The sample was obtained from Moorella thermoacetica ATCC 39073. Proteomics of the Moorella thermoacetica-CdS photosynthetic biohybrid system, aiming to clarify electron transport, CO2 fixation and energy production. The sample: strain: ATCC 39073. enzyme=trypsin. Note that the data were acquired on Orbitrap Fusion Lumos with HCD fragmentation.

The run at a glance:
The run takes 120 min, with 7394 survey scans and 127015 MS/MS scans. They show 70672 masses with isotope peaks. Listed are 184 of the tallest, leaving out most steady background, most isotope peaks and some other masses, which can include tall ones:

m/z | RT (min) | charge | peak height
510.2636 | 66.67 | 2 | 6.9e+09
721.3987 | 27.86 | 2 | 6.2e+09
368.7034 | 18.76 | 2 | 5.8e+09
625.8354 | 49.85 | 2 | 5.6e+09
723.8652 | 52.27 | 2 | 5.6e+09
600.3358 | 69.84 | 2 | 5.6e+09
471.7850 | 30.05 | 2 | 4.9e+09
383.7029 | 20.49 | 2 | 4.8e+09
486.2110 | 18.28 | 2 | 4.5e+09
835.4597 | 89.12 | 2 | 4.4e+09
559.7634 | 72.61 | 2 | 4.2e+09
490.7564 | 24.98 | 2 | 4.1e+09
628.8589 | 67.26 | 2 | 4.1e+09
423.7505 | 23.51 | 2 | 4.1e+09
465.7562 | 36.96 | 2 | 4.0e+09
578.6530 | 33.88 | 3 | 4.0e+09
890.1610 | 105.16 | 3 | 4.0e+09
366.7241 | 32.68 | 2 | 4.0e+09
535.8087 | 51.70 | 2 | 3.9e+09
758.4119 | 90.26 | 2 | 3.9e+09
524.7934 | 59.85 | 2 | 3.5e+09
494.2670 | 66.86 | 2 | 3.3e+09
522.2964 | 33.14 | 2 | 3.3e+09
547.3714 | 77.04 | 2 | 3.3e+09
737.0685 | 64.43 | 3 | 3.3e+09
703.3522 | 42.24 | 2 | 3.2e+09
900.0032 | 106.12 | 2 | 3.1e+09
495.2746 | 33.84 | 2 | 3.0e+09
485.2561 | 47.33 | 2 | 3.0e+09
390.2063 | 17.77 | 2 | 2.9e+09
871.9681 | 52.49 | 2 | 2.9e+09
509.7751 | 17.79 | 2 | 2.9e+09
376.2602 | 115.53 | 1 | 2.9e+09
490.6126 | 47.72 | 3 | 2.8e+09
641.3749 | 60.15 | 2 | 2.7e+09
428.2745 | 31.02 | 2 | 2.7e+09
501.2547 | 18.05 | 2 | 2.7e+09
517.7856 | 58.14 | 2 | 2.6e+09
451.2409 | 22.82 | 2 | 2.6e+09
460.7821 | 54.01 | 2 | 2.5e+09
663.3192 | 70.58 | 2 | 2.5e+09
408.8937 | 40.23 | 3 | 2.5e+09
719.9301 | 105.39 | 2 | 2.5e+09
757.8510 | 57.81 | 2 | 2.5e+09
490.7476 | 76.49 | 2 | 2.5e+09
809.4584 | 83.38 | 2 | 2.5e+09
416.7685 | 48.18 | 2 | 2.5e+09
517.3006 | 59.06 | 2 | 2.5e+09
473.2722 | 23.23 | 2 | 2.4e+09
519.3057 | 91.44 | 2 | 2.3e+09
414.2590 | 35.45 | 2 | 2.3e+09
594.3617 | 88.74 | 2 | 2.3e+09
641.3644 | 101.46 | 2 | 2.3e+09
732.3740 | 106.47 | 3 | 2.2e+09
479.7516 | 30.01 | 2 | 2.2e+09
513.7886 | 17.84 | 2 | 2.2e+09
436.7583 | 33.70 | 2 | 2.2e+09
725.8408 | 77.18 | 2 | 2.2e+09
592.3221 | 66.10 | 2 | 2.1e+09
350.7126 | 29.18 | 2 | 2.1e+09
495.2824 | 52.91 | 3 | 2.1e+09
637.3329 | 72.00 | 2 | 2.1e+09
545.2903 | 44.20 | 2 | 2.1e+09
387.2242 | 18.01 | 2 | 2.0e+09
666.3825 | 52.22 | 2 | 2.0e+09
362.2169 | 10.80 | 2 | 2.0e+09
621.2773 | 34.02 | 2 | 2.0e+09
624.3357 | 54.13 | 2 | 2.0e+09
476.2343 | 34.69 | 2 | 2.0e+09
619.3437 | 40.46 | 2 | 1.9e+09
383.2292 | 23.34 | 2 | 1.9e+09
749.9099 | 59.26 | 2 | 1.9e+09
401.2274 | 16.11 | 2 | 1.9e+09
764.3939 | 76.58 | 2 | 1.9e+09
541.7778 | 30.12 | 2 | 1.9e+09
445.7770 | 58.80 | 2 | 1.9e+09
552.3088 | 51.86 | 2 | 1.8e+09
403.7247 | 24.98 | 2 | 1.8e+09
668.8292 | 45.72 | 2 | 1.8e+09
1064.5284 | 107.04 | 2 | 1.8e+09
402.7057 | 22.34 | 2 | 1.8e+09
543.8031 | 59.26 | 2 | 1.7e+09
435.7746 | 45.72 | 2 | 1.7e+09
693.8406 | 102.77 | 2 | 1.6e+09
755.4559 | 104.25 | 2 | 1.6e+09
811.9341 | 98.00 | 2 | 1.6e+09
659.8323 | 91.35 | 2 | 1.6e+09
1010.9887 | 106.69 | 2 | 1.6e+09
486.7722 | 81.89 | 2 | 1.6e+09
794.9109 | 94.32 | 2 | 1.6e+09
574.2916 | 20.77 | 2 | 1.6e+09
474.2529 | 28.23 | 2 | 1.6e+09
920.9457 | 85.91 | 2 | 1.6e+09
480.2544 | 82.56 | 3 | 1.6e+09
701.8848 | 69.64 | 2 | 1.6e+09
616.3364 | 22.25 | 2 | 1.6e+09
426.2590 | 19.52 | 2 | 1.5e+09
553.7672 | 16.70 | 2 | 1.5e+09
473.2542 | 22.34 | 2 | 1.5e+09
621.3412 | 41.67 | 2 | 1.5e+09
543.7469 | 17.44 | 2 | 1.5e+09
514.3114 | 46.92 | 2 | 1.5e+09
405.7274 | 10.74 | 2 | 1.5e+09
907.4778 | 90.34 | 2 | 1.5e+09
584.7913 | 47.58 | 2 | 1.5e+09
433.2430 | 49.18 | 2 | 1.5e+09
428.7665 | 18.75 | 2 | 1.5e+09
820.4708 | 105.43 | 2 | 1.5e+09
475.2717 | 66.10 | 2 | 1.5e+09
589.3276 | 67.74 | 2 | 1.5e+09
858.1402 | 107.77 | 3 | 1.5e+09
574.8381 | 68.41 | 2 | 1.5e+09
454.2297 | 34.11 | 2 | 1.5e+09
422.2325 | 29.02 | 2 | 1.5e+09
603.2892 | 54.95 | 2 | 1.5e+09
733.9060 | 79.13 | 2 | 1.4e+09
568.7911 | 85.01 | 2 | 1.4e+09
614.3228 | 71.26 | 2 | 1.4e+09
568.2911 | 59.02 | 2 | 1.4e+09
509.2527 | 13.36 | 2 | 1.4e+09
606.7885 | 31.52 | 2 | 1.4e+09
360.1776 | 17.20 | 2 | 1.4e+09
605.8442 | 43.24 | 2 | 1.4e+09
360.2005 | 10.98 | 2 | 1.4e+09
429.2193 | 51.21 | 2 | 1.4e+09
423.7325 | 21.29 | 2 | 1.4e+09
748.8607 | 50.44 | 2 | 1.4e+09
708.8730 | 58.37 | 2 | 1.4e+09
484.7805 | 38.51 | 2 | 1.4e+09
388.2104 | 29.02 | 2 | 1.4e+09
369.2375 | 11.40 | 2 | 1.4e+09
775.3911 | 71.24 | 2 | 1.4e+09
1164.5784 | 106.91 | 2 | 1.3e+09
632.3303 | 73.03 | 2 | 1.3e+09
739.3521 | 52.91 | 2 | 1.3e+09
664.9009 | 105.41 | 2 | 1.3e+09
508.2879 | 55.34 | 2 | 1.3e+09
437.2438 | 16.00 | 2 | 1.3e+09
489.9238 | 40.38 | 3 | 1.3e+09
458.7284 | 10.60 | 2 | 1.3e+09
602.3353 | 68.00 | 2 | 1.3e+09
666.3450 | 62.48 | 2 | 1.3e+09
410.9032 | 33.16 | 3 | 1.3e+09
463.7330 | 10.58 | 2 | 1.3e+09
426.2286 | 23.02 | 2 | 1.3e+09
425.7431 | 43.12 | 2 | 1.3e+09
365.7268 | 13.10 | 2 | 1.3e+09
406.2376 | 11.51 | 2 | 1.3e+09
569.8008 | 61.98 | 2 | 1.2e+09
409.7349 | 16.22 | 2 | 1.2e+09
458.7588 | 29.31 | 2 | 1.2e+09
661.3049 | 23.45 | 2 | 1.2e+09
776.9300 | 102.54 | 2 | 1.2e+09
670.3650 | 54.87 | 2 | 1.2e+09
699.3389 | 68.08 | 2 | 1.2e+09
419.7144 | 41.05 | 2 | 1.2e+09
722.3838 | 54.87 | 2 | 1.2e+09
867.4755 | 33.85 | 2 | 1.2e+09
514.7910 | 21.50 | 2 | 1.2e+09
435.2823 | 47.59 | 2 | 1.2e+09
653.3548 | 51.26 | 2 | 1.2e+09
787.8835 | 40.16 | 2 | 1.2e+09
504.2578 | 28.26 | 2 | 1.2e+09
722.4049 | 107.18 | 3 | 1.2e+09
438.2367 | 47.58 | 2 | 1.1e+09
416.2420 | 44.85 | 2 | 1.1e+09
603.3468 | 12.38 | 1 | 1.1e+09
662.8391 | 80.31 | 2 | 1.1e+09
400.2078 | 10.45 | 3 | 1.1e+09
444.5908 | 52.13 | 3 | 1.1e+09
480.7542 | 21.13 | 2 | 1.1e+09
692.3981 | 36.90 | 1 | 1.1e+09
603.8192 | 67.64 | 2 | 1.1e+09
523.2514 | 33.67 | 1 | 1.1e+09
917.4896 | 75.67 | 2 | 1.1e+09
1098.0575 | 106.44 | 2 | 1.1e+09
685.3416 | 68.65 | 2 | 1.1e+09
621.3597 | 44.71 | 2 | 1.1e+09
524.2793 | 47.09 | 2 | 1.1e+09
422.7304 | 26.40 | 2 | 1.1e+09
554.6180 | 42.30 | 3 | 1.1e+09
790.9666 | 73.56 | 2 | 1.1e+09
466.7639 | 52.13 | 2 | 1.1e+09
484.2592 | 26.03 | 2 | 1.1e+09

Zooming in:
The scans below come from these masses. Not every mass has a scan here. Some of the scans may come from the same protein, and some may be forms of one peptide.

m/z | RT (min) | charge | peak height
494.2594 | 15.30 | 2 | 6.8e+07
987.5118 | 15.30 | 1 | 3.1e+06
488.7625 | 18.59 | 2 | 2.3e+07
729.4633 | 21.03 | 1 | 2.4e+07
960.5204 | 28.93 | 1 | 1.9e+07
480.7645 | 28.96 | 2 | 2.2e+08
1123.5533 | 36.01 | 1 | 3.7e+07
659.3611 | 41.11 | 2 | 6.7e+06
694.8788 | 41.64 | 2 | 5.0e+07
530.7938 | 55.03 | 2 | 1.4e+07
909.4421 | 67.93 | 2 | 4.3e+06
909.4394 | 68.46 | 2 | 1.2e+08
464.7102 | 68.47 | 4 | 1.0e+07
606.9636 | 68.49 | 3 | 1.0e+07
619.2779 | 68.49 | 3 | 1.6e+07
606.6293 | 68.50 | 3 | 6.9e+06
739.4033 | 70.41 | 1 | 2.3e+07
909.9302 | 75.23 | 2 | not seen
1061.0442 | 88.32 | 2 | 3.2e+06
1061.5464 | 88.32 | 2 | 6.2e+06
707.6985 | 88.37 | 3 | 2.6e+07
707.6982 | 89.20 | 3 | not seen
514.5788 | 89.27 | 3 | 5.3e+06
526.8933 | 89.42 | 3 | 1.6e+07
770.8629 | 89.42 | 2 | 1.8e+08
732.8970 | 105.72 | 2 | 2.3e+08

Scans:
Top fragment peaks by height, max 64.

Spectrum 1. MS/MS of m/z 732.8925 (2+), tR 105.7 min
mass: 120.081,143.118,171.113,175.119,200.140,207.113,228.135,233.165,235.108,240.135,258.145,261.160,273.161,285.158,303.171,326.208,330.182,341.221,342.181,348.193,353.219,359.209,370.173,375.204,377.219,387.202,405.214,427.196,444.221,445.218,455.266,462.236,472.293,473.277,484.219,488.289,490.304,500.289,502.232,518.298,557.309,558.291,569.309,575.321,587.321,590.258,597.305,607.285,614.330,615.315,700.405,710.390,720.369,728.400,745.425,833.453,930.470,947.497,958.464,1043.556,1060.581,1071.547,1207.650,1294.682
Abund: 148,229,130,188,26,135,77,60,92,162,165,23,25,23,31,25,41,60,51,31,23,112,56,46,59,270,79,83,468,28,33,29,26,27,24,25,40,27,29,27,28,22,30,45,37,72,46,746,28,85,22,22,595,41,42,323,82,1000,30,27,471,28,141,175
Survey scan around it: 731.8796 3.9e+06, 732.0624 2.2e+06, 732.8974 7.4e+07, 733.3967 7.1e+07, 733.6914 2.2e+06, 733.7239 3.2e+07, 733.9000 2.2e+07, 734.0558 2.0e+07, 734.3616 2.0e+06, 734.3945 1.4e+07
Best match: GLSFINLIYGPDR
Est. probability: 90%
Source protein: Respiratory nitrate reductase alpha subunit apoprotein (Moth_1908, Q2RH81)
What each peak is: {"immonium F": 120.081, "a(2)+": 143.118, "b(2)+": 171.113, "y(1)+": 175.119, "internal IN-CO": 200.140, "internal SF-CO": 207.113, "internal IN": 228.135, "internal FI-CO": 233.165, "internal SF": 235.108, "b(3)-H2O+": 240.135, "b(3)+": 258.145, "internal FI": 261.160, "internal LSF-H2O": 330.182, "internal INL": 341.221, "internal LSF": 348.193, "y(3)-NH3+": 370.173, "internal FIN": 375.204, "a(4)+": 377.219, "y(3)+": 387.202, "b(4)+": 405.214, "y(4)-NH3+": 427.196, "y(4)+": 444.221, "internal SFIN": 462.236, "internal FINL": 488.289, "a(5)+": 490.304, "b(5)-H2O+": 500.289, "b(5)+": 518.298, "y(5)-NH3+": 590.258, "y(5)+": 607.285, "b(6)-H2O+": 614.330, "b(6)-NH3+": 615.315, "y(6)+": 720.369, "b(7)-NH3+": 728.400, "b(7)+": 745.425, "y(7)+": 833.453, "y(8)-NH3+": 930.470, "y(8)+": 947.497, "y(9)-NH3+": 1043.556, "y(9)+": 1060.581, "y(10)+": 1207.650, "y(11)+": 1294.682}

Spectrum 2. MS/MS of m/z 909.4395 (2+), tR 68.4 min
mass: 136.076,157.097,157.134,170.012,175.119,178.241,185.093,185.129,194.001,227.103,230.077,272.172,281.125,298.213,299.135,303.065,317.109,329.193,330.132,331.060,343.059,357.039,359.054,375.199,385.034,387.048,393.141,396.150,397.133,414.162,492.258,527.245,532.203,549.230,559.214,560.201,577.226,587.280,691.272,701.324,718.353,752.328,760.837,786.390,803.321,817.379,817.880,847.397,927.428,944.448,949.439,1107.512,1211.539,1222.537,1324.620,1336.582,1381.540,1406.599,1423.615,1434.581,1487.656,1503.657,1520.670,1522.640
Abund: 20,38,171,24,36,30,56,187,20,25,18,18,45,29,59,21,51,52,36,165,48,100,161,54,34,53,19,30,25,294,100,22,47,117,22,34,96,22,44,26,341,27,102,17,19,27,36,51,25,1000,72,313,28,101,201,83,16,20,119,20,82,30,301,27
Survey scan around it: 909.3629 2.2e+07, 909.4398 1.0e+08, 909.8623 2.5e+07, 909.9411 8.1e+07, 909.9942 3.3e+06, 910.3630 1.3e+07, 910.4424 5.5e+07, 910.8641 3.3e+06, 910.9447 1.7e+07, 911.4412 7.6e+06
Best match: ALLPSNDYPEPEYGPR
Est. probability: 99%
Source protein: Respiratory nitrate reductase alpha subunit apoprotein (Moth_1908, Q2RH81)
What each peak is: {"immonium Y": 136.076, "internal PS-CO": 157.097, "a(2)+": 157.134, "y(1)+": 175.119, "internal PS": 185.093, "b(2)+": 185.129, "internal PE": 227.103, "internal ND": 230.077, "y(2)+": 272.172, "internal PSN-H2O": 281.125, "b(3)+": 298.213, "internal PSN": 299.135, "internal SND": 317.109, "y(3)+": 329.193, "internal NDY": 393.141, "internal PSND": 414.162, "y(4)+": 492.258, "internal PSNDY": 577.226, "y(6)-NH3+": 701.324, "y(6)+": 718.353, "y(13)-NH3++": 752.328, "y(13)++": 760.837, "y(14)++": 817.379, "y(14)++ M+1": 817.880, "y(7)+": 847.397, "y(8)-NH3+": 927.428, "y(8)+": 944.448, "y(9)+": 1107.512, "y(10)+": 1222.537, "y(11)+": 1336.582, "y(12)-NH3+": 1406.599, "y(12)+": 1423.615, "y(13)+": 1520.670}

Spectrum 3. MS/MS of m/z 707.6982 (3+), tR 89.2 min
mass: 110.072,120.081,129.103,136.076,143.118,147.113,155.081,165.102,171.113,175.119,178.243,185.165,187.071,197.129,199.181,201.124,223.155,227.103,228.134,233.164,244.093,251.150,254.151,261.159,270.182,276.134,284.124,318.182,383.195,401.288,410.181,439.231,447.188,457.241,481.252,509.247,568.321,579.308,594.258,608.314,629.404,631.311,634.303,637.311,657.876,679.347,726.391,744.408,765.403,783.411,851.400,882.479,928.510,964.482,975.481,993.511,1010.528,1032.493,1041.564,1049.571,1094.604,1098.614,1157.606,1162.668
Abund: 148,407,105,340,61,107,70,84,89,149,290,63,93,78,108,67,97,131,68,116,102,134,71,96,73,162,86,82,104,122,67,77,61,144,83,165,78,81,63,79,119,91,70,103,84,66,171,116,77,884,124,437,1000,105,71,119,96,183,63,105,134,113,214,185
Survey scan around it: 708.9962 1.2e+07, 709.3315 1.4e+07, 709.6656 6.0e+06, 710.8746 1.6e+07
Best match: YGPESIGFIFQVGGTGHVQK
Est. probability: 90%
Source protein: Respiratory nitrate reductase alpha subunit apoprotein (Moth_1908, Q2RH81)
What each peak is: {"immonium H": 110.072, "immonium F": 120.081, "y(1)-H2O+": 129.103, "immonium Y": 136.076, "y(1)+": 147.113, "internal GPE": 284.124, "internal IGF": 318.182, "b(4)+": 447.188, "y(5)+": 568.321, "y(11)++": 579.308, "internal PESIGF": 631.311, "y(7)+": 726.391, "y(8)-H2O+": 765.403, "y(8)+": 783.411, "b(8)+": 851.400, "y(9)+": 882.479, "b(9)+": 964.482, "y(10)-NH3+": 993.511, "y(11)+": 1157.606}

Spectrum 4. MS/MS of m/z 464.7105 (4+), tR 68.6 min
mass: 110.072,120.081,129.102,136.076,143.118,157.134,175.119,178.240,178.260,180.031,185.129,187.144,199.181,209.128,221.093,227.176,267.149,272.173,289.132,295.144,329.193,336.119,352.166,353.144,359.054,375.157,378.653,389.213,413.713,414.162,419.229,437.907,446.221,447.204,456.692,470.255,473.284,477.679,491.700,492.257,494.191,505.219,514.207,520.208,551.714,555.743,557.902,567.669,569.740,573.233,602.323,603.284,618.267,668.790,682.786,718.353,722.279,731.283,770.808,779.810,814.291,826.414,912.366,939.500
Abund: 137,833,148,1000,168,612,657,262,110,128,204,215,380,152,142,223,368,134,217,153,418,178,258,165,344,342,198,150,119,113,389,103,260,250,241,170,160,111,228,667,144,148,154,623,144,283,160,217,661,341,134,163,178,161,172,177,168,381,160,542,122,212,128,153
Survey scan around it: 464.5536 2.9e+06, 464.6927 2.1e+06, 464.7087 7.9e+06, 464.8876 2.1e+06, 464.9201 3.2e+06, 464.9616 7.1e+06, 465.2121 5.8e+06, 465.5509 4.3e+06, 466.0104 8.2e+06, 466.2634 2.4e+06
Best match: unassigned

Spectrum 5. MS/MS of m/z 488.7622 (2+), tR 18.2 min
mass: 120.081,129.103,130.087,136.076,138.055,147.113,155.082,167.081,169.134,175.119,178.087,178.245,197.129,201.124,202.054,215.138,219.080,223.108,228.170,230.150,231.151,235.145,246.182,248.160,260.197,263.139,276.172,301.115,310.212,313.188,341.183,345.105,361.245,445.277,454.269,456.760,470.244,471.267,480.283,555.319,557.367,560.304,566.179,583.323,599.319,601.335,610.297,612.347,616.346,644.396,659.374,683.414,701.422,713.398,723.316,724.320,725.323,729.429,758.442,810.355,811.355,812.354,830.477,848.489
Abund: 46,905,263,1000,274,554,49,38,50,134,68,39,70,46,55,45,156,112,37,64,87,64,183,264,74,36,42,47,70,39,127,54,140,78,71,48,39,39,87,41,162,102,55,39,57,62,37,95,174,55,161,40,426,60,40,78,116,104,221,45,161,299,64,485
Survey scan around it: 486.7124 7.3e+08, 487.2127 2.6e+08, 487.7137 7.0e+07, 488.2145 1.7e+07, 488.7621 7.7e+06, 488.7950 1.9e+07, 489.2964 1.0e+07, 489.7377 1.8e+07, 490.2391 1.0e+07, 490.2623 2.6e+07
Best match: AM(ox)VVDGQIK
Est. probability: 99%
Source protein: Respiratory nitrate reductase alpha subunit apoprotein (Moth_1908, Q2RH81)
What each peak is: {"y(1)-H2O+": 129.103, "y(1)-NH3+": 130.087, "y(1)+": 147.113, "b(2)-CH4SO+": 155.082, "b(2)+": 219.080, "y(2)+": 260.197, "y(4)+": 445.277, "p-CH4SO++": 456.760, "y(5)+": 560.304, "y(6)+": 659.374, "y(7)+": 758.442}
Probable second peptide in the scan: KFGSPVITK (2+), giving y(2)+ 248.160, b(2)+ 276.172, y(3)+ 361.245, y(5)+ 557.367, b(6)+ 616.346, y(6)+ 644.396, y(7)+ 701.422, b(7)+ 729.429, b(8)+ 830.477, y(8)+ 848.489

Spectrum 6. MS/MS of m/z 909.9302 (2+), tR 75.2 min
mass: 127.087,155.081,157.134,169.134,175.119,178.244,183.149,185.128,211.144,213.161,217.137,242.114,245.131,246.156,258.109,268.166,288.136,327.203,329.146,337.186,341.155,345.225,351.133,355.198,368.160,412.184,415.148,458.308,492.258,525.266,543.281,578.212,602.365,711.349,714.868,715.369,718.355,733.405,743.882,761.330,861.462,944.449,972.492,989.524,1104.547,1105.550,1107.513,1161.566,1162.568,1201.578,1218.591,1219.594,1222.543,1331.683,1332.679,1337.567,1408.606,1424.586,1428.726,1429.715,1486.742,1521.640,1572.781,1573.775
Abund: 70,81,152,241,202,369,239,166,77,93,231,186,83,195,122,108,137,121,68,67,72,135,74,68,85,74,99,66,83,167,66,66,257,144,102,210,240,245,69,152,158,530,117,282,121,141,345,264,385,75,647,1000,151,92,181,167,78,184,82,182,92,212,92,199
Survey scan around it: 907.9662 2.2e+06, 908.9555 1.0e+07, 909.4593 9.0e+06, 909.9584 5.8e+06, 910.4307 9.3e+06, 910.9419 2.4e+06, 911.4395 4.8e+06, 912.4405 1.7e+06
Compared with scan 2, this peptide measures about 0.98 Da heavier. Shared peaks include that scan's b(2)+, y(1)+, y(4)+, y(6)+, y(8)+, y(9)+ and y(10)+. Moved by the same mass, divided by the ion's charge: scan 2's y(11)+ to 1337.567, y(13)+ to 1521.640, y(13)++ to 761.330.
Best match: ALLPSN(deam)DYPEPEYGPR
Est. probability: 99%
Source protein: Respiratory nitrate reductase alpha subunit apoprotein (Moth_1908, Q2RH81)
What each peak is: {"a(2)+": 157.134, "y(1)+": 175.119, "b(2)+": 185.128, "internal PSN(deam)D": 415.148, "y(4)+": 492.258, "internal PSN(deam)DY": 578.212, "y(6)+": 718.355, "y(13)++": 761.330, "y(8)+": 944.449, "y(9)+": 1107.513, "y(10)+": 1222.543, "y(11)+": 1337.567, "y(13)+": 1521.640}

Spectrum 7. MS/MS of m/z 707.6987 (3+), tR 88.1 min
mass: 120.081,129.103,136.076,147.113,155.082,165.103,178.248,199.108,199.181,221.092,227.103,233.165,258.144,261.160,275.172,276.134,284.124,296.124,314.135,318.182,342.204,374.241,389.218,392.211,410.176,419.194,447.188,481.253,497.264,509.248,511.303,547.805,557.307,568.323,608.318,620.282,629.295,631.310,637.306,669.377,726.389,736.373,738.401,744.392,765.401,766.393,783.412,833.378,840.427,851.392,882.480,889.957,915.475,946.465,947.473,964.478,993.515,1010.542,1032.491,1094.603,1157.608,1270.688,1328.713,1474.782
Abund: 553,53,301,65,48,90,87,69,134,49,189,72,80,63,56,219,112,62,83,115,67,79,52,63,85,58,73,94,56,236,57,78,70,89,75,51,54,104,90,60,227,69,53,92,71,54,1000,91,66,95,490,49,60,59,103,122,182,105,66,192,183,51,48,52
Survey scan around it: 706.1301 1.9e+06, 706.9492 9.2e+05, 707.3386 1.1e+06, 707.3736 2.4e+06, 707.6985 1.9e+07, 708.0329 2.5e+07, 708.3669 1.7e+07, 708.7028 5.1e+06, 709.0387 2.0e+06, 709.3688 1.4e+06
The same precursor as scan 3. Shared peaks include that scan's b(8)+, b(9)+, y(1)+, y(5)+, y(7)+, y(8)+, y(9)+ and y(11)+.
Best match: YGPESIGFIFQVGGTGHVQK
Est. probability: 99%
Source protein: Respiratory nitrate reductase alpha subunit apoprotein (Moth_1908, Q2RH81)
What each peak is: {"immonium F": 120.081, "y(1)-H2O+": 129.103, "immonium Y": 136.076, "y(1)+": 147.113, "internal GP": 155.082, "internal PE-CO": 199.108, "b(2)+": 221.092, "internal PE": 227.103, "internal FI-CO": 233.165, "y(2)-NH3+": 258.144, "internal FI": 261.160, "y(2)+": 275.172, "internal FQ": 276.134, "internal GPE": 284.124, "internal PES-H2O": 296.124, "internal PES": 314.135, "internal IGF": 318.182, "y(3)+": 374.241, "internal IFQ": 389.218, "y(8)++": 392.211, "a(4)+": 419.194, "b(4)+": 447.188, "y(10)-NH3++": 497.264, "y(4)+": 511.303, "y(5)+": 568.323, "b(6)-H2O+": 629.295, "internal PESIGF": 631.310, "y(6)+": 669.377, "y(7)+": 726.389, "y(8)-H2O+": 765.401, "y(8)-NH3+": 766.393, "y(8)+": 783.412, "b(8)-H2O+": 833.378, "b(8)+": 851.392, "y(9)+": 882.480, "b(9)-H2O+": 946.465, "b(9)+": 964.478, "y(10)-NH3+": 993.515, "y(10)+": 1010.542, "y(11)+": 1157.608, "y(12)+": 1270.688, "y(14)+": 1474.782}

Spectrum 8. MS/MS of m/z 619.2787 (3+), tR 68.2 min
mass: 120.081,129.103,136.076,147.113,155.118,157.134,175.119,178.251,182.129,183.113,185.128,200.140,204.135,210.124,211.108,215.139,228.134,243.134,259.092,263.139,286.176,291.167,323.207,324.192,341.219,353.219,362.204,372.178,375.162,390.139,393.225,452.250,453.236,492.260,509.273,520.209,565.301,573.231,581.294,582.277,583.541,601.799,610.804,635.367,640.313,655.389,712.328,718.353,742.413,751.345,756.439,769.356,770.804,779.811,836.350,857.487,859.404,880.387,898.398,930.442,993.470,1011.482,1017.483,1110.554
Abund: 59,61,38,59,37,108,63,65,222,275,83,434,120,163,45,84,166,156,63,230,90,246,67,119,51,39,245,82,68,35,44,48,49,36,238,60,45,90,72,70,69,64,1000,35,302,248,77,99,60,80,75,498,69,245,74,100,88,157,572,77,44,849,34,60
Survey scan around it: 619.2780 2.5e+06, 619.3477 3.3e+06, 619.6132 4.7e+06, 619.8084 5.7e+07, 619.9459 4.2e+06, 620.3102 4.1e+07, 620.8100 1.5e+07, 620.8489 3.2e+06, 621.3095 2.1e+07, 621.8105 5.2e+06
Best match: ALLPSNDYPEPEYGPR with a calcium ion in place of two protons (+37.947 Da) (unlocalised)
Est. probability: 40%
Source protein: Respiratory nitrate reductase alpha subunit apoprotein (Moth_1908, Q2RH81), if the peptide is right
What each peak is: {"immonium Y": 136.076, "a(2)+": 157.134, "y(1)+": 175.119, "b(2)+": 185.128, "y(4)+": 492.260, "y(13)+++": 520.209, "y(6)+": 718.353, "y(13)-H2O++": 770.804, "y(13)++": 779.811, "y(14)++": 836.350}

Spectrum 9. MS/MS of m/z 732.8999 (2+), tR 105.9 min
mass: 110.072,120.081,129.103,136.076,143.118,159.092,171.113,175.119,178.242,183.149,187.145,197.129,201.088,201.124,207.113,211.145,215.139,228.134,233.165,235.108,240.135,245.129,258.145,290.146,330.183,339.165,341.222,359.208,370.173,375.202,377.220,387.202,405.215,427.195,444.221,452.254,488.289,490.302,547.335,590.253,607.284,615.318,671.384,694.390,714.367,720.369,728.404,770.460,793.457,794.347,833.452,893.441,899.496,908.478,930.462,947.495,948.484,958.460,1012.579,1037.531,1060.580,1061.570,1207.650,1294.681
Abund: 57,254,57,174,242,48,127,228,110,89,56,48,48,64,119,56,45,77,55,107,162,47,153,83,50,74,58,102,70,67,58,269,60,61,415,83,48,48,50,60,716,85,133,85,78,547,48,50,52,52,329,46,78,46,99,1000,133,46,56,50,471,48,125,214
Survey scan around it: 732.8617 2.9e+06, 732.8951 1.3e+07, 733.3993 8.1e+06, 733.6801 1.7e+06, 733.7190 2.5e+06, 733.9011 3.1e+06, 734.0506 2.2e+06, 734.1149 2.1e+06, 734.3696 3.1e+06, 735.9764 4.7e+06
Same precursor as scan 1 and at about the same time. The peaks in common include scan 1's y(4)+, y(5)+, y(6)+, y(7)+, y(8)+, y(9)+, y(10)+ and y(11)+.
Best match: GLSFINLIYGPDR
Est. probability: 99%
Source protein: Respiratory nitrate reductase alpha subunit apoprotein (Moth_1908, Q2RH81)
What each peak is: {"immonium F": 120.081, "immonium Y": 136.076, "a(2)+": 143.118, "b(2)+": 171.113, "y(1)+": 175.119, "internal LS": 201.124, "internal SF-CO": 207.113, "internal IN": 228.134, "internal SF": 235.108, "b(3)-H2O+": 240.135, "b(3)+": 258.145, "y(2)+": 290.146, "y(3)-NH3+": 370.173, "internal FIN": 375.202, "a(4)+": 377.220, "y(3)+": 387.202, "b(4)+": 405.215, "y(4)-NH3+": 427.195, "y(4)+": 444.221, "internal FINL": 488.289, "y(5)-NH3+": 590.253, "y(5)+": 607.284, "b(6)-NH3+": 615.318, "y(6)+": 720.369, "b(7)-NH3+": 728.404, "y(7)+": 833.452, "y(8)-NH3+": 930.462, "y(8)+": 947.495, "y(9)+": 1060.580, "b(10)-NH3+": 1061.570, "y(10)+": 1207.650, "y(11)+": 1294.681}

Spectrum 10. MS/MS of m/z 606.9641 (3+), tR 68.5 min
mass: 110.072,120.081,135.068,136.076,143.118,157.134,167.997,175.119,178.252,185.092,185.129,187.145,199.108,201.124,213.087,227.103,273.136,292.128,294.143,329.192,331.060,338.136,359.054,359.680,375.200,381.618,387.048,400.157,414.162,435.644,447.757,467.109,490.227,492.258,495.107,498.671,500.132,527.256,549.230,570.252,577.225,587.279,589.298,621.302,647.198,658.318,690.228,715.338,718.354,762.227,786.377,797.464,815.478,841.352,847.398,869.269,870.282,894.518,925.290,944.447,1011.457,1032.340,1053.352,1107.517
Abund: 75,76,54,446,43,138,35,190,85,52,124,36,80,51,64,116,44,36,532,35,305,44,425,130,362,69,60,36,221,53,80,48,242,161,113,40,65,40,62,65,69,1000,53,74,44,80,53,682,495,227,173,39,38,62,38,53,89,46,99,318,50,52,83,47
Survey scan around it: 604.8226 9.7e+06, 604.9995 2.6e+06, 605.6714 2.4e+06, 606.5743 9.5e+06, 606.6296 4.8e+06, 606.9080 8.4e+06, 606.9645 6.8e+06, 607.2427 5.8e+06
Best match: ALLPSNDYPEPEYGPR selected as M+1
Est. probability: 99%
Source protein: Respiratory nitrate reductase alpha subunit apoprotein (Moth_1908, Q2RH81)
What each peak is: {"immonium Y": 136.076, "a(2)+": 157.134, "y(1)+": 175.119, "b(2)+": 185.129, "y(3)+": 329.192, "y(6)++": 359.680, "internal PSND": 414.162, "y(4)+": 492.258, "internal PSNDY": 577.225, "y(5)+": 621.302, "y(6)+": 718.354, "y(7)+": 847.398, "y(8)+": 944.447, "y(9)+": 1107.517}

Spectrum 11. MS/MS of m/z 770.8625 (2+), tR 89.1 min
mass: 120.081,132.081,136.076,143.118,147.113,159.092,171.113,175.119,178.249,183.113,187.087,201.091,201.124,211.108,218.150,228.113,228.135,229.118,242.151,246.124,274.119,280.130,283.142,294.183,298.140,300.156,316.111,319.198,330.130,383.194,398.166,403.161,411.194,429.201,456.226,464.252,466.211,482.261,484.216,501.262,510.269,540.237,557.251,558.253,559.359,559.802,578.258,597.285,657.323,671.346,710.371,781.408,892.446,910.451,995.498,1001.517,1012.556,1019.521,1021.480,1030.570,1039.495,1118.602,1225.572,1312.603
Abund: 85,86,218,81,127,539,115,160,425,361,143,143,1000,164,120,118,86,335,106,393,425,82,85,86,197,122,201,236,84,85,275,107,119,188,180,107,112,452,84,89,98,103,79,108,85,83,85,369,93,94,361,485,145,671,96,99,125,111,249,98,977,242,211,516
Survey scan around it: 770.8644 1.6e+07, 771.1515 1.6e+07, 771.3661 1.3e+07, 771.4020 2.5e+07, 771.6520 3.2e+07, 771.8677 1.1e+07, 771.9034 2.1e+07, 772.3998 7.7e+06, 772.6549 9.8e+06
Best match: EVSWEEALDYTAK
Est. probability: 99%
Source protein: Respiratory nitrate reductase alpha subunit apoprotein (Moth_1908, Q2RH81)
What each peak is: {"immonium Y": 136.076, "y(1)+": 147.113, "immonium W": 159.092, "a(2)+": 201.124, "b(2)-H2O+": 211.108, "y(2)+": 218.150, "b(2)+": 229.118, "internal SW-CO": 246.124, "internal SW": 274.119, "b(3)-H2O+": 298.140, "internal ALD": 300.156, "y(3)+": 319.198, "internal EEA": 330.130, "internal SWE": 403.161, "internal EALD": 429.201, "y(4)-H2O+": 464.252, "y(4)+": 482.261, "b(4)-H2O+": 484.216, "y(5)+": 597.285, "y(6)+": 710.371, "y(7)+": 781.408, "y(8)-H2O+": 892.446, "y(8)+": 910.451, "y(9)-H2O+": 1021.480, "y(9)+": 1039.495, "y(10)+": 1225.572, "y(11)+": 1312.603}

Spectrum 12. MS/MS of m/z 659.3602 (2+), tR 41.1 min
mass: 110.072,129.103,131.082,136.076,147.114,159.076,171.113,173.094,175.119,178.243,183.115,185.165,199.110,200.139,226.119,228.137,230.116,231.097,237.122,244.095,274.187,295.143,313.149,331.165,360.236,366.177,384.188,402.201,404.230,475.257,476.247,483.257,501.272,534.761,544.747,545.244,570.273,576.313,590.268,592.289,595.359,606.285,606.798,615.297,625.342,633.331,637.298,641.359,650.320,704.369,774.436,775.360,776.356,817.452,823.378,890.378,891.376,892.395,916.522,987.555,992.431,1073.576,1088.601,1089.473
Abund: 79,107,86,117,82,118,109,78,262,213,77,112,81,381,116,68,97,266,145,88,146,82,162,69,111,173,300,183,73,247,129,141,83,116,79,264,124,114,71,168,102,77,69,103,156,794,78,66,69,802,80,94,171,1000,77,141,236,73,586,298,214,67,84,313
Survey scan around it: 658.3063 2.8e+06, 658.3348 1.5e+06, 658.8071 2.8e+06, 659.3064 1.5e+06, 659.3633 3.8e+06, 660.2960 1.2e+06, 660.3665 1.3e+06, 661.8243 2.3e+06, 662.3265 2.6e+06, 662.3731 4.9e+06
Best match: SAATAVLAGTAGATR
Est. probability: 99%
Source protein: Respiratory nitrate reductase alpha subunit apoprotein (Moth_1908, Q2RH81)
What each peak is: {"a(2)+": 131.082, "b(2)+": 159.076, "internal AV": 171.113, "internal AT": 173.094, "y(1)+": 175.119, "b(3)+": 230.116, "b(4)-H2O+": 313.149, "b(4)+": 331.165, "b(5)-H2O+": 384.188, "b(5)+": 402.201, "y(4)+": 404.230, "y(5)+": 475.257, "b(6)-H2O+": 483.257, "b(6)+": 501.272, "y(6)+": 576.313, "y(7)+": 633.331, "y(8)+": 704.369, "y(9)+": 817.452, "y(10)+": 916.522, "y(11)+": 987.555, "y(12)+": 1088.601}

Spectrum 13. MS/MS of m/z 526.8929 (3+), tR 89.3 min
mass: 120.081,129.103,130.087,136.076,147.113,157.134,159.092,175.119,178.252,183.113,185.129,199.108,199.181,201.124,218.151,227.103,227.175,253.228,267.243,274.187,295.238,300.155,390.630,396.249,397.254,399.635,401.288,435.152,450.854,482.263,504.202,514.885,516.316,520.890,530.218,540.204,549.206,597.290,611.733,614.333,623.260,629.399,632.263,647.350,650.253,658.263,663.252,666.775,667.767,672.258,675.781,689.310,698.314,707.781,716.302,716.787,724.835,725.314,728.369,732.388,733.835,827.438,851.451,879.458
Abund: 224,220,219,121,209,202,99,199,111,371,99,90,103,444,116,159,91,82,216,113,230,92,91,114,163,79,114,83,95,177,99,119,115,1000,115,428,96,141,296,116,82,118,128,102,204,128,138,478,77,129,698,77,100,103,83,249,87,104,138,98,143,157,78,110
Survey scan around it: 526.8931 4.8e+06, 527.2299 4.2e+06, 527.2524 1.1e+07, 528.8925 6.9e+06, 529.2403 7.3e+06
Compared with scan 11, the neutral mass is about 37.95 Da heavier. Shared peaks include that scan's y(1)+, y(2)+, y(4)+ and y(5)+.
Best match: EVSWEEALDYTAK + a calcium ion in place of two protons (+37.947 Da) (site open)
Est. probability: 90%
Source protein: Respiratory nitrate reductase alpha subunit apoprotein (Moth_1908, Q2RH81)
What each peak is: {"y(1)-H2O+": 129.103, "y(1)-NH3+": 130.087, "immonium Y": 136.076, "y(1)+": 147.113, "internal AL-CO": 157.134, "immonium W": 159.092, "internal AL": 185.129, "a(2)+": 201.124, "y(2)+": 218.151, "internal ALD": 300.155, "y(11)+++": 450.854, "y(4)+": 482.263, "p-H2O+++": 520.890, "y(9)-H2O++": 530.218, "y(5)+": 597.290, "y(10)-H2O++": 623.260, "y(10)++": 632.263, "y(11)-H2O++": 666.775, "y(11)++": 675.781, "y(12)-H2O++": 716.302, "y(12)++": 725.314}

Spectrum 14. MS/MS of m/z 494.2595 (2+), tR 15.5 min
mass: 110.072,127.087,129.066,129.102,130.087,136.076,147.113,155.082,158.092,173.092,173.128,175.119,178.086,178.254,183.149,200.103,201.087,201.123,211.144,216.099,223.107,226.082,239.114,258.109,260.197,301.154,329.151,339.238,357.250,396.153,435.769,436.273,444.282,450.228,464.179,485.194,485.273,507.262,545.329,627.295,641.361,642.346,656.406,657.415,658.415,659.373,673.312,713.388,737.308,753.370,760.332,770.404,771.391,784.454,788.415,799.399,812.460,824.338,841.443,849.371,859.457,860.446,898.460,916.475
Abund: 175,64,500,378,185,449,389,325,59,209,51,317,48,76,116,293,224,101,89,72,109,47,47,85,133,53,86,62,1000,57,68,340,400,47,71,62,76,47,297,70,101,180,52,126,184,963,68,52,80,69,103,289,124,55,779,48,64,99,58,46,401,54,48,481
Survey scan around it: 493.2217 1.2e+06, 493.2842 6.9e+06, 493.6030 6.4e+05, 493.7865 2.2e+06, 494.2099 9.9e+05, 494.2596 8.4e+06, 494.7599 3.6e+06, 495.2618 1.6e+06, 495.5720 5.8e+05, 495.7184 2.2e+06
Best match: AGAENTSPLK
Est. probability: 99%
Source protein: Respiratory nitrate reductase alpha subunit apoprotein (Moth_1908, Q2RH81)
What each peak is: {"b(2)+": 129.066, "y(1)-H2O+": 129.102, "y(1)-NH3+": 130.087, "y(1)+": 147.113, "internal AE-CO": 173.092, "internal PL-CO": 183.149, "b(3)+": 200.103, "internal AE": 201.087, "internal PL": 211.144, "internal NT": 216.099, "internal GAE": 258.109, "y(2)+": 260.197, "y(3)-H2O+": 339.238, "y(3)+": 357.250, "y(4)+": 444.282, "y(9)-NH3++": 450.228, "y(5)+": 545.329, "y(6)-H2O+": 641.361, "y(6)-NH3+": 642.346, "y(6)+": 659.373, "y(7)-H2O+": 770.404, "y(7)-NH3+": 771.391, "y(7)+": 788.415, "y(8)-H2O+": 841.443, "y(8)+": 859.457, "y(9)-H2O+": 898.460, "y(9)+": 916.475}

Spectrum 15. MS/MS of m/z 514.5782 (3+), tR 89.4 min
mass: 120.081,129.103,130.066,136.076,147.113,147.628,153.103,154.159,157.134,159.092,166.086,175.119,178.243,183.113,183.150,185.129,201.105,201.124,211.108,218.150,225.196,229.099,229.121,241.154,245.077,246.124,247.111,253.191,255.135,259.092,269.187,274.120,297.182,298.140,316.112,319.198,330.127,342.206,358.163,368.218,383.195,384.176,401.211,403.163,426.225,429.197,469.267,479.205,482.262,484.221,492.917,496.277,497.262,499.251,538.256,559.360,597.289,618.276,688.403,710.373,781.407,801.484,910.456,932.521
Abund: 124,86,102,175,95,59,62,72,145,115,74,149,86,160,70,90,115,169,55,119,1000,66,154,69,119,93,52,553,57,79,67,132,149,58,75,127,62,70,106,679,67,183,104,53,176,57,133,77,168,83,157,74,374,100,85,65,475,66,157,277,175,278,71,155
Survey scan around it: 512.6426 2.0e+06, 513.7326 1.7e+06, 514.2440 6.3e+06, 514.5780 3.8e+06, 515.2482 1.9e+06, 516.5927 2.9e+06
Best match: EVSWEEALDYTAK selected as M+1
Est. probability: 99%
Source protein: Respiratory nitrate reductase alpha subunit apoprotein (Moth_1908, Q2RH81)
What each peak is: {"y(1)-H2O+": 129.103, "immonium Y": 136.076, "y(1)+": 147.113, "immonium W": 159.092, "a(2)+": 201.124, "b(2)-H2O+": 211.108, "y(2)+": 218.150, "b(2)+": 229.121, "b(3)-H2O+": 298.140, "y(3)+": 319.198, "internal SWE": 403.163, "internal EALD": 429.197, "y(4)+": 482.262, "b(4)-H2O+": 484.221, "y(5)+": 597.289, "y(6)+": 710.373, "y(7)+": 781.407, "y(8)+": 910.456}

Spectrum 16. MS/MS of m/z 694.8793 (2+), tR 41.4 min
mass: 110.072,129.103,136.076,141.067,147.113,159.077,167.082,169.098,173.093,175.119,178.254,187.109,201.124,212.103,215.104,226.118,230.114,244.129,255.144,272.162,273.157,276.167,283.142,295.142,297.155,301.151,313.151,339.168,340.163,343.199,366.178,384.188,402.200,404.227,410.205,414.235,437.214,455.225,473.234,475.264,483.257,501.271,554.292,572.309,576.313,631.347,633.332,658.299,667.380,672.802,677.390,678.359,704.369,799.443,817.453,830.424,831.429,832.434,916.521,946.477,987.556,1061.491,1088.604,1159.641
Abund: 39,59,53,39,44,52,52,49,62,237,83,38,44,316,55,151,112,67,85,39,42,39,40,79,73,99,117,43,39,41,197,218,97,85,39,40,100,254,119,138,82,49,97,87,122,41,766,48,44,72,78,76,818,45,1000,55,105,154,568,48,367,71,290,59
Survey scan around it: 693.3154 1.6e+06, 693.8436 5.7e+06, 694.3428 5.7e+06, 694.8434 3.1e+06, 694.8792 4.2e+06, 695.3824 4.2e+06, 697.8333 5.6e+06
Compared with scan 12, the neutral mass is about 71.04 Da heavier. The peaks in common include that scan's y(5)+, y(6)+, y(7)+, y(8)+, y(9)+, y(10)+, y(11)+ and y(12)+. Moved by the same mass: that scan's b(2)+ to 230.114 (b(3)+ here), b(3)+ to 301.151 (b(4)+ here), b(4)+ to 402.200 (b(5)+ here), b(5)+ to 473.234 (b(6)+ here), b(6)+ to 572.309 (b(7)+ here).
Best match: ASAATAVLAGTAGATR
Est. probability: 99%
Source protein: Respiratory nitrate reductase alpha subunit apoprotein (Moth_1908, Q2RH81)
What each peak is: {"b(2)-H2O+": 141.067, "b(2)+": 159.077, "internal AT": 173.093, "y(1)+": 175.119, "b(3)-H2O+": 212.103, "internal AAT-H2O": 226.118, "b(3)+": 230.114, "internal AAT": 244.129, "internal TAV": 272.162, "a(4)+": 273.157, "y(2)+": 276.167, "b(4)-H2O+": 283.142, "b(4)+": 301.151, "internal ATAV": 343.199, "b(5)-H2O+": 384.188, "b(5)+": 402.200, "y(4)+": 404.227, "b(6)-H2O+": 455.225, "b(6)+": 473.234, "y(5)+": 475.264, "b(7)-H2O+": 554.292, "b(7)+": 572.309, "y(6)+": 576.313, "y(7)+": 633.332, "b(8)-H2O+": 667.380, "y(8)+": 704.369, "y(9)-H2O+": 799.443, "y(9)+": 817.453, "y(10)+": 916.521, "y(11)+": 987.556, "y(12)+": 1088.604, "y(13)+": 1159.641}

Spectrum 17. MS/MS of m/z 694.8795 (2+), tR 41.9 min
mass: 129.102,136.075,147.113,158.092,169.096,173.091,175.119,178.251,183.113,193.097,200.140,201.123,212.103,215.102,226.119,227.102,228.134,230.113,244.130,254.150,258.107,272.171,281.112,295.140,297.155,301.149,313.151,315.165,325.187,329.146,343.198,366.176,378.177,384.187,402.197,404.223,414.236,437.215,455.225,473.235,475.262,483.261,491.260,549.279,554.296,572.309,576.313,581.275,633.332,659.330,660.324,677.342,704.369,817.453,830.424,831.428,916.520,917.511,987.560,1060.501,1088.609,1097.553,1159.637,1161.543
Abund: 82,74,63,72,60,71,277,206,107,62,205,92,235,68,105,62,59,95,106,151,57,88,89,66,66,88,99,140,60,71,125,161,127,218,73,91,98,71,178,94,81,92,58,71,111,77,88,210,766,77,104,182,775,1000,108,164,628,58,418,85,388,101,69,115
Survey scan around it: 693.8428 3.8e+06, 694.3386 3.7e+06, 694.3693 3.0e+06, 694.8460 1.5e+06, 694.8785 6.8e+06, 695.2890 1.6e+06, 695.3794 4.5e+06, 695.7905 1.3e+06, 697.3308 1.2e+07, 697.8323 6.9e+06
Same precursor as scan 16. The peaks in common include scan 16's y(6)+, y(7)+, y(8)+, y(9)+, y(10)+, y(11)+, y(12)+ and y(13)+.
Best match: ASAATAVLAGTAGATR
Est. probability: 99%
Source protein: Respiratory nitrate reductase alpha subunit apoprotein (Moth_1908, Q2RH81)
What each peak is: {"y(1)-NH3+": 158.092, "internal AT": 173.091, "y(1)+": 175.119, "b(3)-H2O+": 212.103, "internal AAT-H2O": 226.119, "b(3)+": 230.113, "internal AAT": 244.130, "b(4)+": 301.149, "internal AATA": 315.165, "internal ATAV": 343.198, "b(5)-H2O+": 384.187, "b(5)+": 402.197, "y(4)+": 404.223, "b(6)-H2O+": 455.225, "b(6)+": 473.235, "y(5)+": 475.262, "b(7)-H2O+": 554.296, "b(7)+": 572.309, "y(6)+": 576.313, "y(7)+": 633.332, "y(8)+": 704.369, "y(9)+": 817.453, "y(10)+": 916.520, "y(11)+": 987.560, "y(12)+": 1088.609, "y(13)+": 1159.637}

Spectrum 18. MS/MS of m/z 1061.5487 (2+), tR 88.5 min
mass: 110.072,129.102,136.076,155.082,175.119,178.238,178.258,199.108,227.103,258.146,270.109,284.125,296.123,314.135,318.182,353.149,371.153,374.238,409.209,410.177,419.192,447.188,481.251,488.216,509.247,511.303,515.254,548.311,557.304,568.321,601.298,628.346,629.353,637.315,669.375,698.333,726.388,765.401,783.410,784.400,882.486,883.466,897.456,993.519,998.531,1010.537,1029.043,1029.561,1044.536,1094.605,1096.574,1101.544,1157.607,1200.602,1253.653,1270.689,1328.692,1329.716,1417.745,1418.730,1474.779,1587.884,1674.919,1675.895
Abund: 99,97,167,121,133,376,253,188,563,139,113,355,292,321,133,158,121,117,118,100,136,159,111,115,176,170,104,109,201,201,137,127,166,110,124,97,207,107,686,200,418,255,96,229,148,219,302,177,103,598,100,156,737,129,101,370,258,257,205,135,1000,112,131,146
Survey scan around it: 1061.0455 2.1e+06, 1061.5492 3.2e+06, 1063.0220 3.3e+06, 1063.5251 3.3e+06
Best match: YGPESIGFIFQVGGTGHVQK selected as M+1
Est. probability: 99%
Source protein: Respiratory nitrate reductase alpha subunit apoprotein (Moth_1908, Q2RH81)
What each peak is: {"immonium H": 110.072, "y(1)-H2O+": 129.102, "immonium Y": 136.076, "internal GP": 155.082, "internal PE-CO": 199.108, "internal PE": 227.103, "y(2)-NH3+": 258.146, "internal GPE": 284.125, "internal PES-H2O": 296.123, "internal PES": 314.135, "internal IGF": 318.182, "y(3)+": 374.238, "a(4)+": 419.192, "b(4)+": 447.188, "y(4)+": 511.303, "y(5)+": 568.321, "y(6)+": 669.375, "y(7)+": 726.388, "y(8)-H2O+": 765.401, "y(8)+": 783.410, "y(9)+": 882.486, "y(10)-NH3+": 993.519, "y(10)+": 1010.537, "y(11)+": 1157.607, "y(12)-NH3+": 1253.653, "y(12)+": 1270.689, "y(13)+": 1417.745, "y(14)+": 1474.779, "y(15)+": 1587.884, "y(16)+": 1674.919}

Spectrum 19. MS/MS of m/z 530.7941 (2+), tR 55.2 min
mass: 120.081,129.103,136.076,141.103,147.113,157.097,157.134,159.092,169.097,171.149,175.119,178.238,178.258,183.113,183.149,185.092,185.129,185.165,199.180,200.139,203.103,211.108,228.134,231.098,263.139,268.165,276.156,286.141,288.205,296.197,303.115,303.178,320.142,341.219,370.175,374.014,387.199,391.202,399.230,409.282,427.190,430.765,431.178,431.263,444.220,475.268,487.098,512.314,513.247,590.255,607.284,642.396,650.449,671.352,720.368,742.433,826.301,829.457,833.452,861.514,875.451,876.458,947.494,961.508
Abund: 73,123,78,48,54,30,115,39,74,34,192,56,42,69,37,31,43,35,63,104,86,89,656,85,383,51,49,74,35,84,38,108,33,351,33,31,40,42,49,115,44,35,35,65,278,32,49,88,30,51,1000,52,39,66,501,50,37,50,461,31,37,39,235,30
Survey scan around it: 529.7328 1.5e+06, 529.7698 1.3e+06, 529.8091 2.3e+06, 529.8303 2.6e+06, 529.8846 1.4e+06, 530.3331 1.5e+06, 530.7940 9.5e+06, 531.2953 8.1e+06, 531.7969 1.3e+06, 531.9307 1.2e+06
Against scan 1, the neutral mass is about 404.20 Da lighter. Shared peaks include that scan's y(1)+, y(3)+, y(4)+, y(5)+, y(6)+, y(7)+ and y(8)+.
Best match: INLIYGPDR
Est. probability: 99%
Source protein: Respiratory nitrate reductase alpha subunit apoprotein (Moth_1908, Q2RH81)
What each peak is: {"immonium Y": 136.076, "y(1)+": 175.119, "a(2)+": 200.139, "b(2)-NH3+": 211.108, "b(2)+": 228.134, "b(3)+": 341.219, "y(3)-NH3+": 370.175, "y(3)+": 387.199, "y(4)-NH3+": 427.190, "y(4)+": 444.220, "y(5)-NH3+": 590.255, "y(5)+": 607.284, "y(6)+": 720.368, "y(7)+": 833.452, "y(8)+": 947.494}

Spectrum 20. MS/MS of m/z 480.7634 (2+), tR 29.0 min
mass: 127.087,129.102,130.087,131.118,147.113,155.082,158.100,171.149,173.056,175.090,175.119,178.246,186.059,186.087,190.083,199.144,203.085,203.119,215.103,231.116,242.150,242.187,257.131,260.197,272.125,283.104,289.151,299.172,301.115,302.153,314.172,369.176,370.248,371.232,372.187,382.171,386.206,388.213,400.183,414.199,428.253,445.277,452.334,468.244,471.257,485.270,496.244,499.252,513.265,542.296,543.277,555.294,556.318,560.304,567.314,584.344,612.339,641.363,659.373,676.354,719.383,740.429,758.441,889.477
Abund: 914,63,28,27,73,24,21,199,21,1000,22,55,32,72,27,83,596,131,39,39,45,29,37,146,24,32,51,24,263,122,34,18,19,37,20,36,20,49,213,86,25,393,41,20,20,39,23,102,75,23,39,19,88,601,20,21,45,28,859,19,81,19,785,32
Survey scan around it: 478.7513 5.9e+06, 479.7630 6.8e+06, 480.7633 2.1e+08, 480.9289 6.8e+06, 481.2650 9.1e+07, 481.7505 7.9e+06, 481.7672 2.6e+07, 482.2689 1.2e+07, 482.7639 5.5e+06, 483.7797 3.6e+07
Relative to scan 5, this peptide measures about 16.00 Da lighter. Recurring here: that scan's y(1)+, y(2)+, y(4)+, y(5)+, y(6)+ and y(7)+. Moved by the same mass: scan 5's b(2)+ to 203.085.
Best match: AMVVDGQIK
Est. probability: 99%
Source protein: Respiratory nitrate reductase alpha subunit apoprotein (Moth_1908, Q2RH81)
What each peak is: {"y(1)-H2O+": 129.102, "y(1)-NH3+": 130.087, "y(1)+": 147.113, "internal VV-CO": 171.149, "internal DG": 173.056, "a(2)+": 175.090, "internal GQ": 186.087, "internal VV": 199.144, "b(2)+": 203.085, "internal MV-CO": 203.119, "internal VD": 215.103, "internal MV": 231.116, "internal QI": 242.150, "y(2)-H2O+": 242.187, "y(2)+": 260.197, "internal VDG": 272.125, "internal GQI": 299.172, "internal DGQ": 301.115, "b(3)+": 302.153, "internal VVD": 314.172, "y(3)-H2O+": 370.248, "y(3)-NH3+": 371.232, "internal VDGQ": 400.183, "internal DGQI": 414.199, "y(4)-NH3+": 428.253, "y(4)+": 445.277, "y(5)-H2O+": 542.296, "y(5)-NH3+": 543.277, "y(5)+": 560.304, "y(6)-H2O+": 641.363, "y(6)+": 659.373, "y(7)-H2O+": 740.429, "y(7)+": 758.441, "y(8)+": 889.477}

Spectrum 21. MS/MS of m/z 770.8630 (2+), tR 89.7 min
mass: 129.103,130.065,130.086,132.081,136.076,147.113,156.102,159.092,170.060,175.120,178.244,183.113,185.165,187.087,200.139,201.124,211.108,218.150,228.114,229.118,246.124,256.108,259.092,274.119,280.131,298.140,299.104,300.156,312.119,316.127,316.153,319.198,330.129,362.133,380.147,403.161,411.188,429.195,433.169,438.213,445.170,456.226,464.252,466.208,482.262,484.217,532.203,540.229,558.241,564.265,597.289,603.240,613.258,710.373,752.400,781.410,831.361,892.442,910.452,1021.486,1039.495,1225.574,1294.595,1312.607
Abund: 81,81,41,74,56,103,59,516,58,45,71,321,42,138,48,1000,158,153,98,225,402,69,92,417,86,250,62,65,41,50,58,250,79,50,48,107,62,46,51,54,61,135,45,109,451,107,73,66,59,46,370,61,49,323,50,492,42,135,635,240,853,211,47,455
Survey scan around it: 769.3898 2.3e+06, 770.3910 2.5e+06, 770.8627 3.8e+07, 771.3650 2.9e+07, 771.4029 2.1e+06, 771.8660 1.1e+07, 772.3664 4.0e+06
The same precursor as scan 11. The peaks in common include that scan's y(4)+, y(5)+, y(6)+, y(7)+, y(8)+, y(9)+, y(10)+ and y(11)+.
Best match: EVSWEEALDYTAK
Est. probability: 99%
Source protein: Respiratory nitrate reductase alpha subunit apoprotein (Moth_1908, Q2RH81)
What each peak is: {"y(1)-H2O+": 129.103, "y(1)-NH3+": 130.086, "immonium Y": 136.076, "y(1)+": 147.113, "immonium W": 159.092, "y(2)-H2O+": 200.139, "a(2)+": 201.124, "b(2)-H2O+": 211.108, "y(2)+": 218.150, "b(2)+": 229.118, "internal SW-CO": 246.124, "internal SW-H2O": 256.108, "internal EE": 259.092, "internal SW": 274.119, "b(3)-H2O+": 298.140, "internal ALD": 300.156, "internal EEA-H2O": 312.119, "internal WE": 316.127, "b(3)+": 316.153, "y(3)+": 319.198, "internal EEA": 330.129, "internal DYT-H2O": 362.133, "internal DYT": 380.147, "internal SWE": 403.161, "internal EALD": 429.195, "internal WEE": 445.170, "y(4)-H2O+": 464.252, "y(4)+": 482.262, "b(4)-H2O+": 484.217, "internal SWEE": 532.203, "y(5)+": 597.289, "b(5)-H2O+": 613.258, "y(6)+": 710.373, "y(7)+": 781.410, "b(7)+": 831.361, "y(8)-H2O+": 892.442, "y(8)+": 910.452, "y(9)-H2O+": 1021.486, "y(9)+": 1039.495, "y(10)+": 1225.574, "y(11)-H2O+": 1294.595, "y(11)+": 1312.607}

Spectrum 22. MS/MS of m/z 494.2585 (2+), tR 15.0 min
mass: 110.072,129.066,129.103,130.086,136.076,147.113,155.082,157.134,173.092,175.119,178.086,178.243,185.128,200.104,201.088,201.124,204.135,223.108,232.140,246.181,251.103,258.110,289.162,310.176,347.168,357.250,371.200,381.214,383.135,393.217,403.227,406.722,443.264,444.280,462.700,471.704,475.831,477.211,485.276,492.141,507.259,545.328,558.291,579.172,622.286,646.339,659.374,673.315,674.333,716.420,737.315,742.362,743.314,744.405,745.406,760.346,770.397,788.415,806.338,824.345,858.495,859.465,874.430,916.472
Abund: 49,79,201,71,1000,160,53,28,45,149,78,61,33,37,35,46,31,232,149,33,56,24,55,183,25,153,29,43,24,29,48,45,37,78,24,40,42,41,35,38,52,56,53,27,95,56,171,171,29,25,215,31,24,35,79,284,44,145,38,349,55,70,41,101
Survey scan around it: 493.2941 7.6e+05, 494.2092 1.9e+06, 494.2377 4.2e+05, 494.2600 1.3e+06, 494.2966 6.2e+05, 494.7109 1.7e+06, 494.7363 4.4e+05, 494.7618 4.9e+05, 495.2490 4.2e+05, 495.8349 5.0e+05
The same precursor as scan 14 and at about the same time. Recurring here: scan 14's y(1)+, y(3)+, y(4)+, y(5)+, y(6)+, y(7)+, y(8)+ and y(9)+.
Best match: AGAENTSPLK
Est. probability: 99%
Source protein: Respiratory nitrate reductase alpha subunit apoprotein (Moth_1908, Q2RH81)
What each peak is: {"b(2)+": 129.066, "y(1)-H2O+": 129.103, "y(1)-NH3+": 130.086, "y(1)+": 147.113, "b(3)+": 200.104, "y(3)+": 357.250, "y(4)+": 444.280, "y(5)+": 545.328, "y(6)+": 659.374, "y(7)-H2O+": 770.397, "y(7)+": 788.415, "y(8)+": 859.465, "y(9)+": 916.472}
Probable second peptide in the scan: YSDDNM(ox)VK (2+), giving y(2)+ 246.181, b(2)+ 251.103, y(3)+ 393.217, y(4)+ 507.259, y(5)+ 622.286, y(6)+ 737.315, y(7)+ 824.345

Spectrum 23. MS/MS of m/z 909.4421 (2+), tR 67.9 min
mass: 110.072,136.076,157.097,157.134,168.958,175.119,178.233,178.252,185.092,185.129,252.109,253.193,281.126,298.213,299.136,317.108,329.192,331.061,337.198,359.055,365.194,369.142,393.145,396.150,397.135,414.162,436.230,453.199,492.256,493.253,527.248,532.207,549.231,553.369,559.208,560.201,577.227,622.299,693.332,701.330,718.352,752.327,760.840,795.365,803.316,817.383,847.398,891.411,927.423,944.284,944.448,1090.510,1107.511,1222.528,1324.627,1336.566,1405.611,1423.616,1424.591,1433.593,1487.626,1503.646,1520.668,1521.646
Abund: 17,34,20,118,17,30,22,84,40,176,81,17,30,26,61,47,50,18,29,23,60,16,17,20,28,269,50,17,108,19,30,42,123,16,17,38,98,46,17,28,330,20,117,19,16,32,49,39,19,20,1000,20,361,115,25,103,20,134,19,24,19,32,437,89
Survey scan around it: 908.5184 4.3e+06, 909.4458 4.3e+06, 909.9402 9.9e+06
The same precursor as scan 2 and at about the same time. The peaks in common include that scan's y(7)+, y(8)+, y(9)+, y(10)+, y(12)+, y(13)+, y(13)++ and y(14)++.
Best match: ALLPSNDYPEPEYGPR
Est. probability: 99%
Source protein: Respiratory nitrate reductase alpha subunit apoprotein (Moth_1908, Q2RH81)
What each peak is: {"immonium Y": 136.076, "internal PS-CO": 157.097, "a(2)+": 157.134, "y(1)+": 175.119, "internal PS": 185.092, "b(2)+": 185.129, "internal PSN-H2O": 281.126, "b(3)+": 298.213, "internal PSN": 299.136, "internal SND": 317.108, "y(3)+": 329.192, "internal PSND": 414.162, "internal PEPE": 453.199, "y(4)+": 492.256, "internal PSNDY": 577.227, "y(6)-NH3+": 701.330, "y(6)+": 718.352, "y(13)-NH3++": 752.327, "y(13)++": 760.840, "y(14)++": 817.383, "y(7)+": 847.398, "y(8)-NH3+": 927.423, "y(8)+": 944.448, "y(9)+": 1107.511, "y(10)+": 1222.528, "y(12)-H2O+": 1405.611, "y(12)+": 1423.616, "y(13)-NH3+": 1503.646, "y(13)+": 1520.668}

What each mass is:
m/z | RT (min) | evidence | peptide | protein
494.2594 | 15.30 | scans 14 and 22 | AGAENTSPLK | Respiratory nitrate reductase alpha subunit apoprotein (Q2RH81)
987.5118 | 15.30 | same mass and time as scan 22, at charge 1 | AGAENTSPLK | Respiratory nitrate reductase alpha subunit apoprotein (Q2RH81)
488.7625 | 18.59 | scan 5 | AM(ox)VVDGQIK | Respiratory nitrate reductase alpha subunit apoprotein (Q2RH81)
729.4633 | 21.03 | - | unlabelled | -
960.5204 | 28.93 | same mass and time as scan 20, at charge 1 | AMVVDGQIK | Respiratory nitrate reductase alpha subunit apoprotein (Q2RH81)
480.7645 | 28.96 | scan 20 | AMVVDGQIK | Respiratory nitrate reductase alpha subunit apoprotein (Q2RH81)
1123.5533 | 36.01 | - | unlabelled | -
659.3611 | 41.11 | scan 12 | SAATAVLAGTAGATR | Respiratory nitrate reductase alpha subunit apoprotein (Q2RH81)
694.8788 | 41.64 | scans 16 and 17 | ASAATAVLAGTAGATR | Respiratory nitrate reductase alpha subunit apoprotein (Q2RH81)
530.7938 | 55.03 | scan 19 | INLIYGPDR | Respiratory nitrate reductase alpha subunit apoprotein (Q2RH81)
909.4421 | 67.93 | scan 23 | ALLPSNDYPEPEYGPR | Respiratory nitrate reductase alpha subunit apoprotein (Q2RH81)
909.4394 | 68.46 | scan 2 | ALLPSNDYPEPEYGPR | Respiratory nitrate reductase alpha subunit apoprotein (Q2RH81)
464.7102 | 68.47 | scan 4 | unlabelled | -
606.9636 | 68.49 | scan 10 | ALLPSNDYPEPEYGPR selected as M+1 | Respiratory nitrate reductase alpha subunit apoprotein (Q2RH81)
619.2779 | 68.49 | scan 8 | ALLPSNDYPEPEYGPR, carrying a calcium ion in place of two protons (+37.947 Da) at an undetermined site (only a guess) | Respiratory nitrate reductase alpha subunit apoprotein (Q2RH81), if the peptide is right
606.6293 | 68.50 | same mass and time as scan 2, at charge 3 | ALLPSNDYPEPEYGPR | Respiratory nitrate reductase alpha subunit apoprotein (Q2RH81)
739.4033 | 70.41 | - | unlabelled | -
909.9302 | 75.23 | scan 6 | ALLPSN(deam)DYPEPEYGPR | Respiratory nitrate reductase alpha subunit apoprotein (Q2RH81)
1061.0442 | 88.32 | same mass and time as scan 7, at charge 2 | YGPESIGFIFQVGGTGHVQK | Respiratory nitrate reductase alpha subunit apoprotein (Q2RH81)
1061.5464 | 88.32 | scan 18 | YGPESIGFIFQVGGTGHVQK selected as M+1 | Respiratory nitrate reductase alpha subunit apoprotein (Q2RH81)
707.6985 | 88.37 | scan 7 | YGPESIGFIFQVGGTGHVQK | Respiratory nitrate reductase alpha subunit apoprotein (Q2RH81)
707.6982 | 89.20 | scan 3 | YGPESIGFIFQVGGTGHVQK | Respiratory nitrate reductase alpha subunit apoprotein (Q2RH81)
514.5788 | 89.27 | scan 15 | EVSWEEALDYTAK selected as M+1 | Respiratory nitrate reductase alpha subunit apoprotein (Q2RH81)
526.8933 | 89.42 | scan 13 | EVSWEEALDYTAK + a calcium ion in place of two protons (+37.947 Da) (site open) | Respiratory nitrate reductase alpha subunit apoprotein (Q2RH81)
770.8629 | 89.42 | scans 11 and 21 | EVSWEEALDYTAK | Respiratory nitrate reductase alpha subunit apoprotein (Q2RH81)
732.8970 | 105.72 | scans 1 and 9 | GLSFINLIYGPDR | Respiratory nitrate reductase alpha subunit apoprotein (Q2RH81)

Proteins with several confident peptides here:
- Scans 1, 2, 3, 5, 6, 7, 9, 10, 11, 12, 13, 14, 15, 16, 17, 18, 19, 20, 21, 22 and 23: 9 peptides of Respiratory nitrate reductase alpha subunit apoprotein (Moth_1908, Q2RH81). These scans cover residues 38-53, 59-68, 89-113, 118-130, 148-160 and 169-188 of its 876 residues. Scan 8 may belong here too.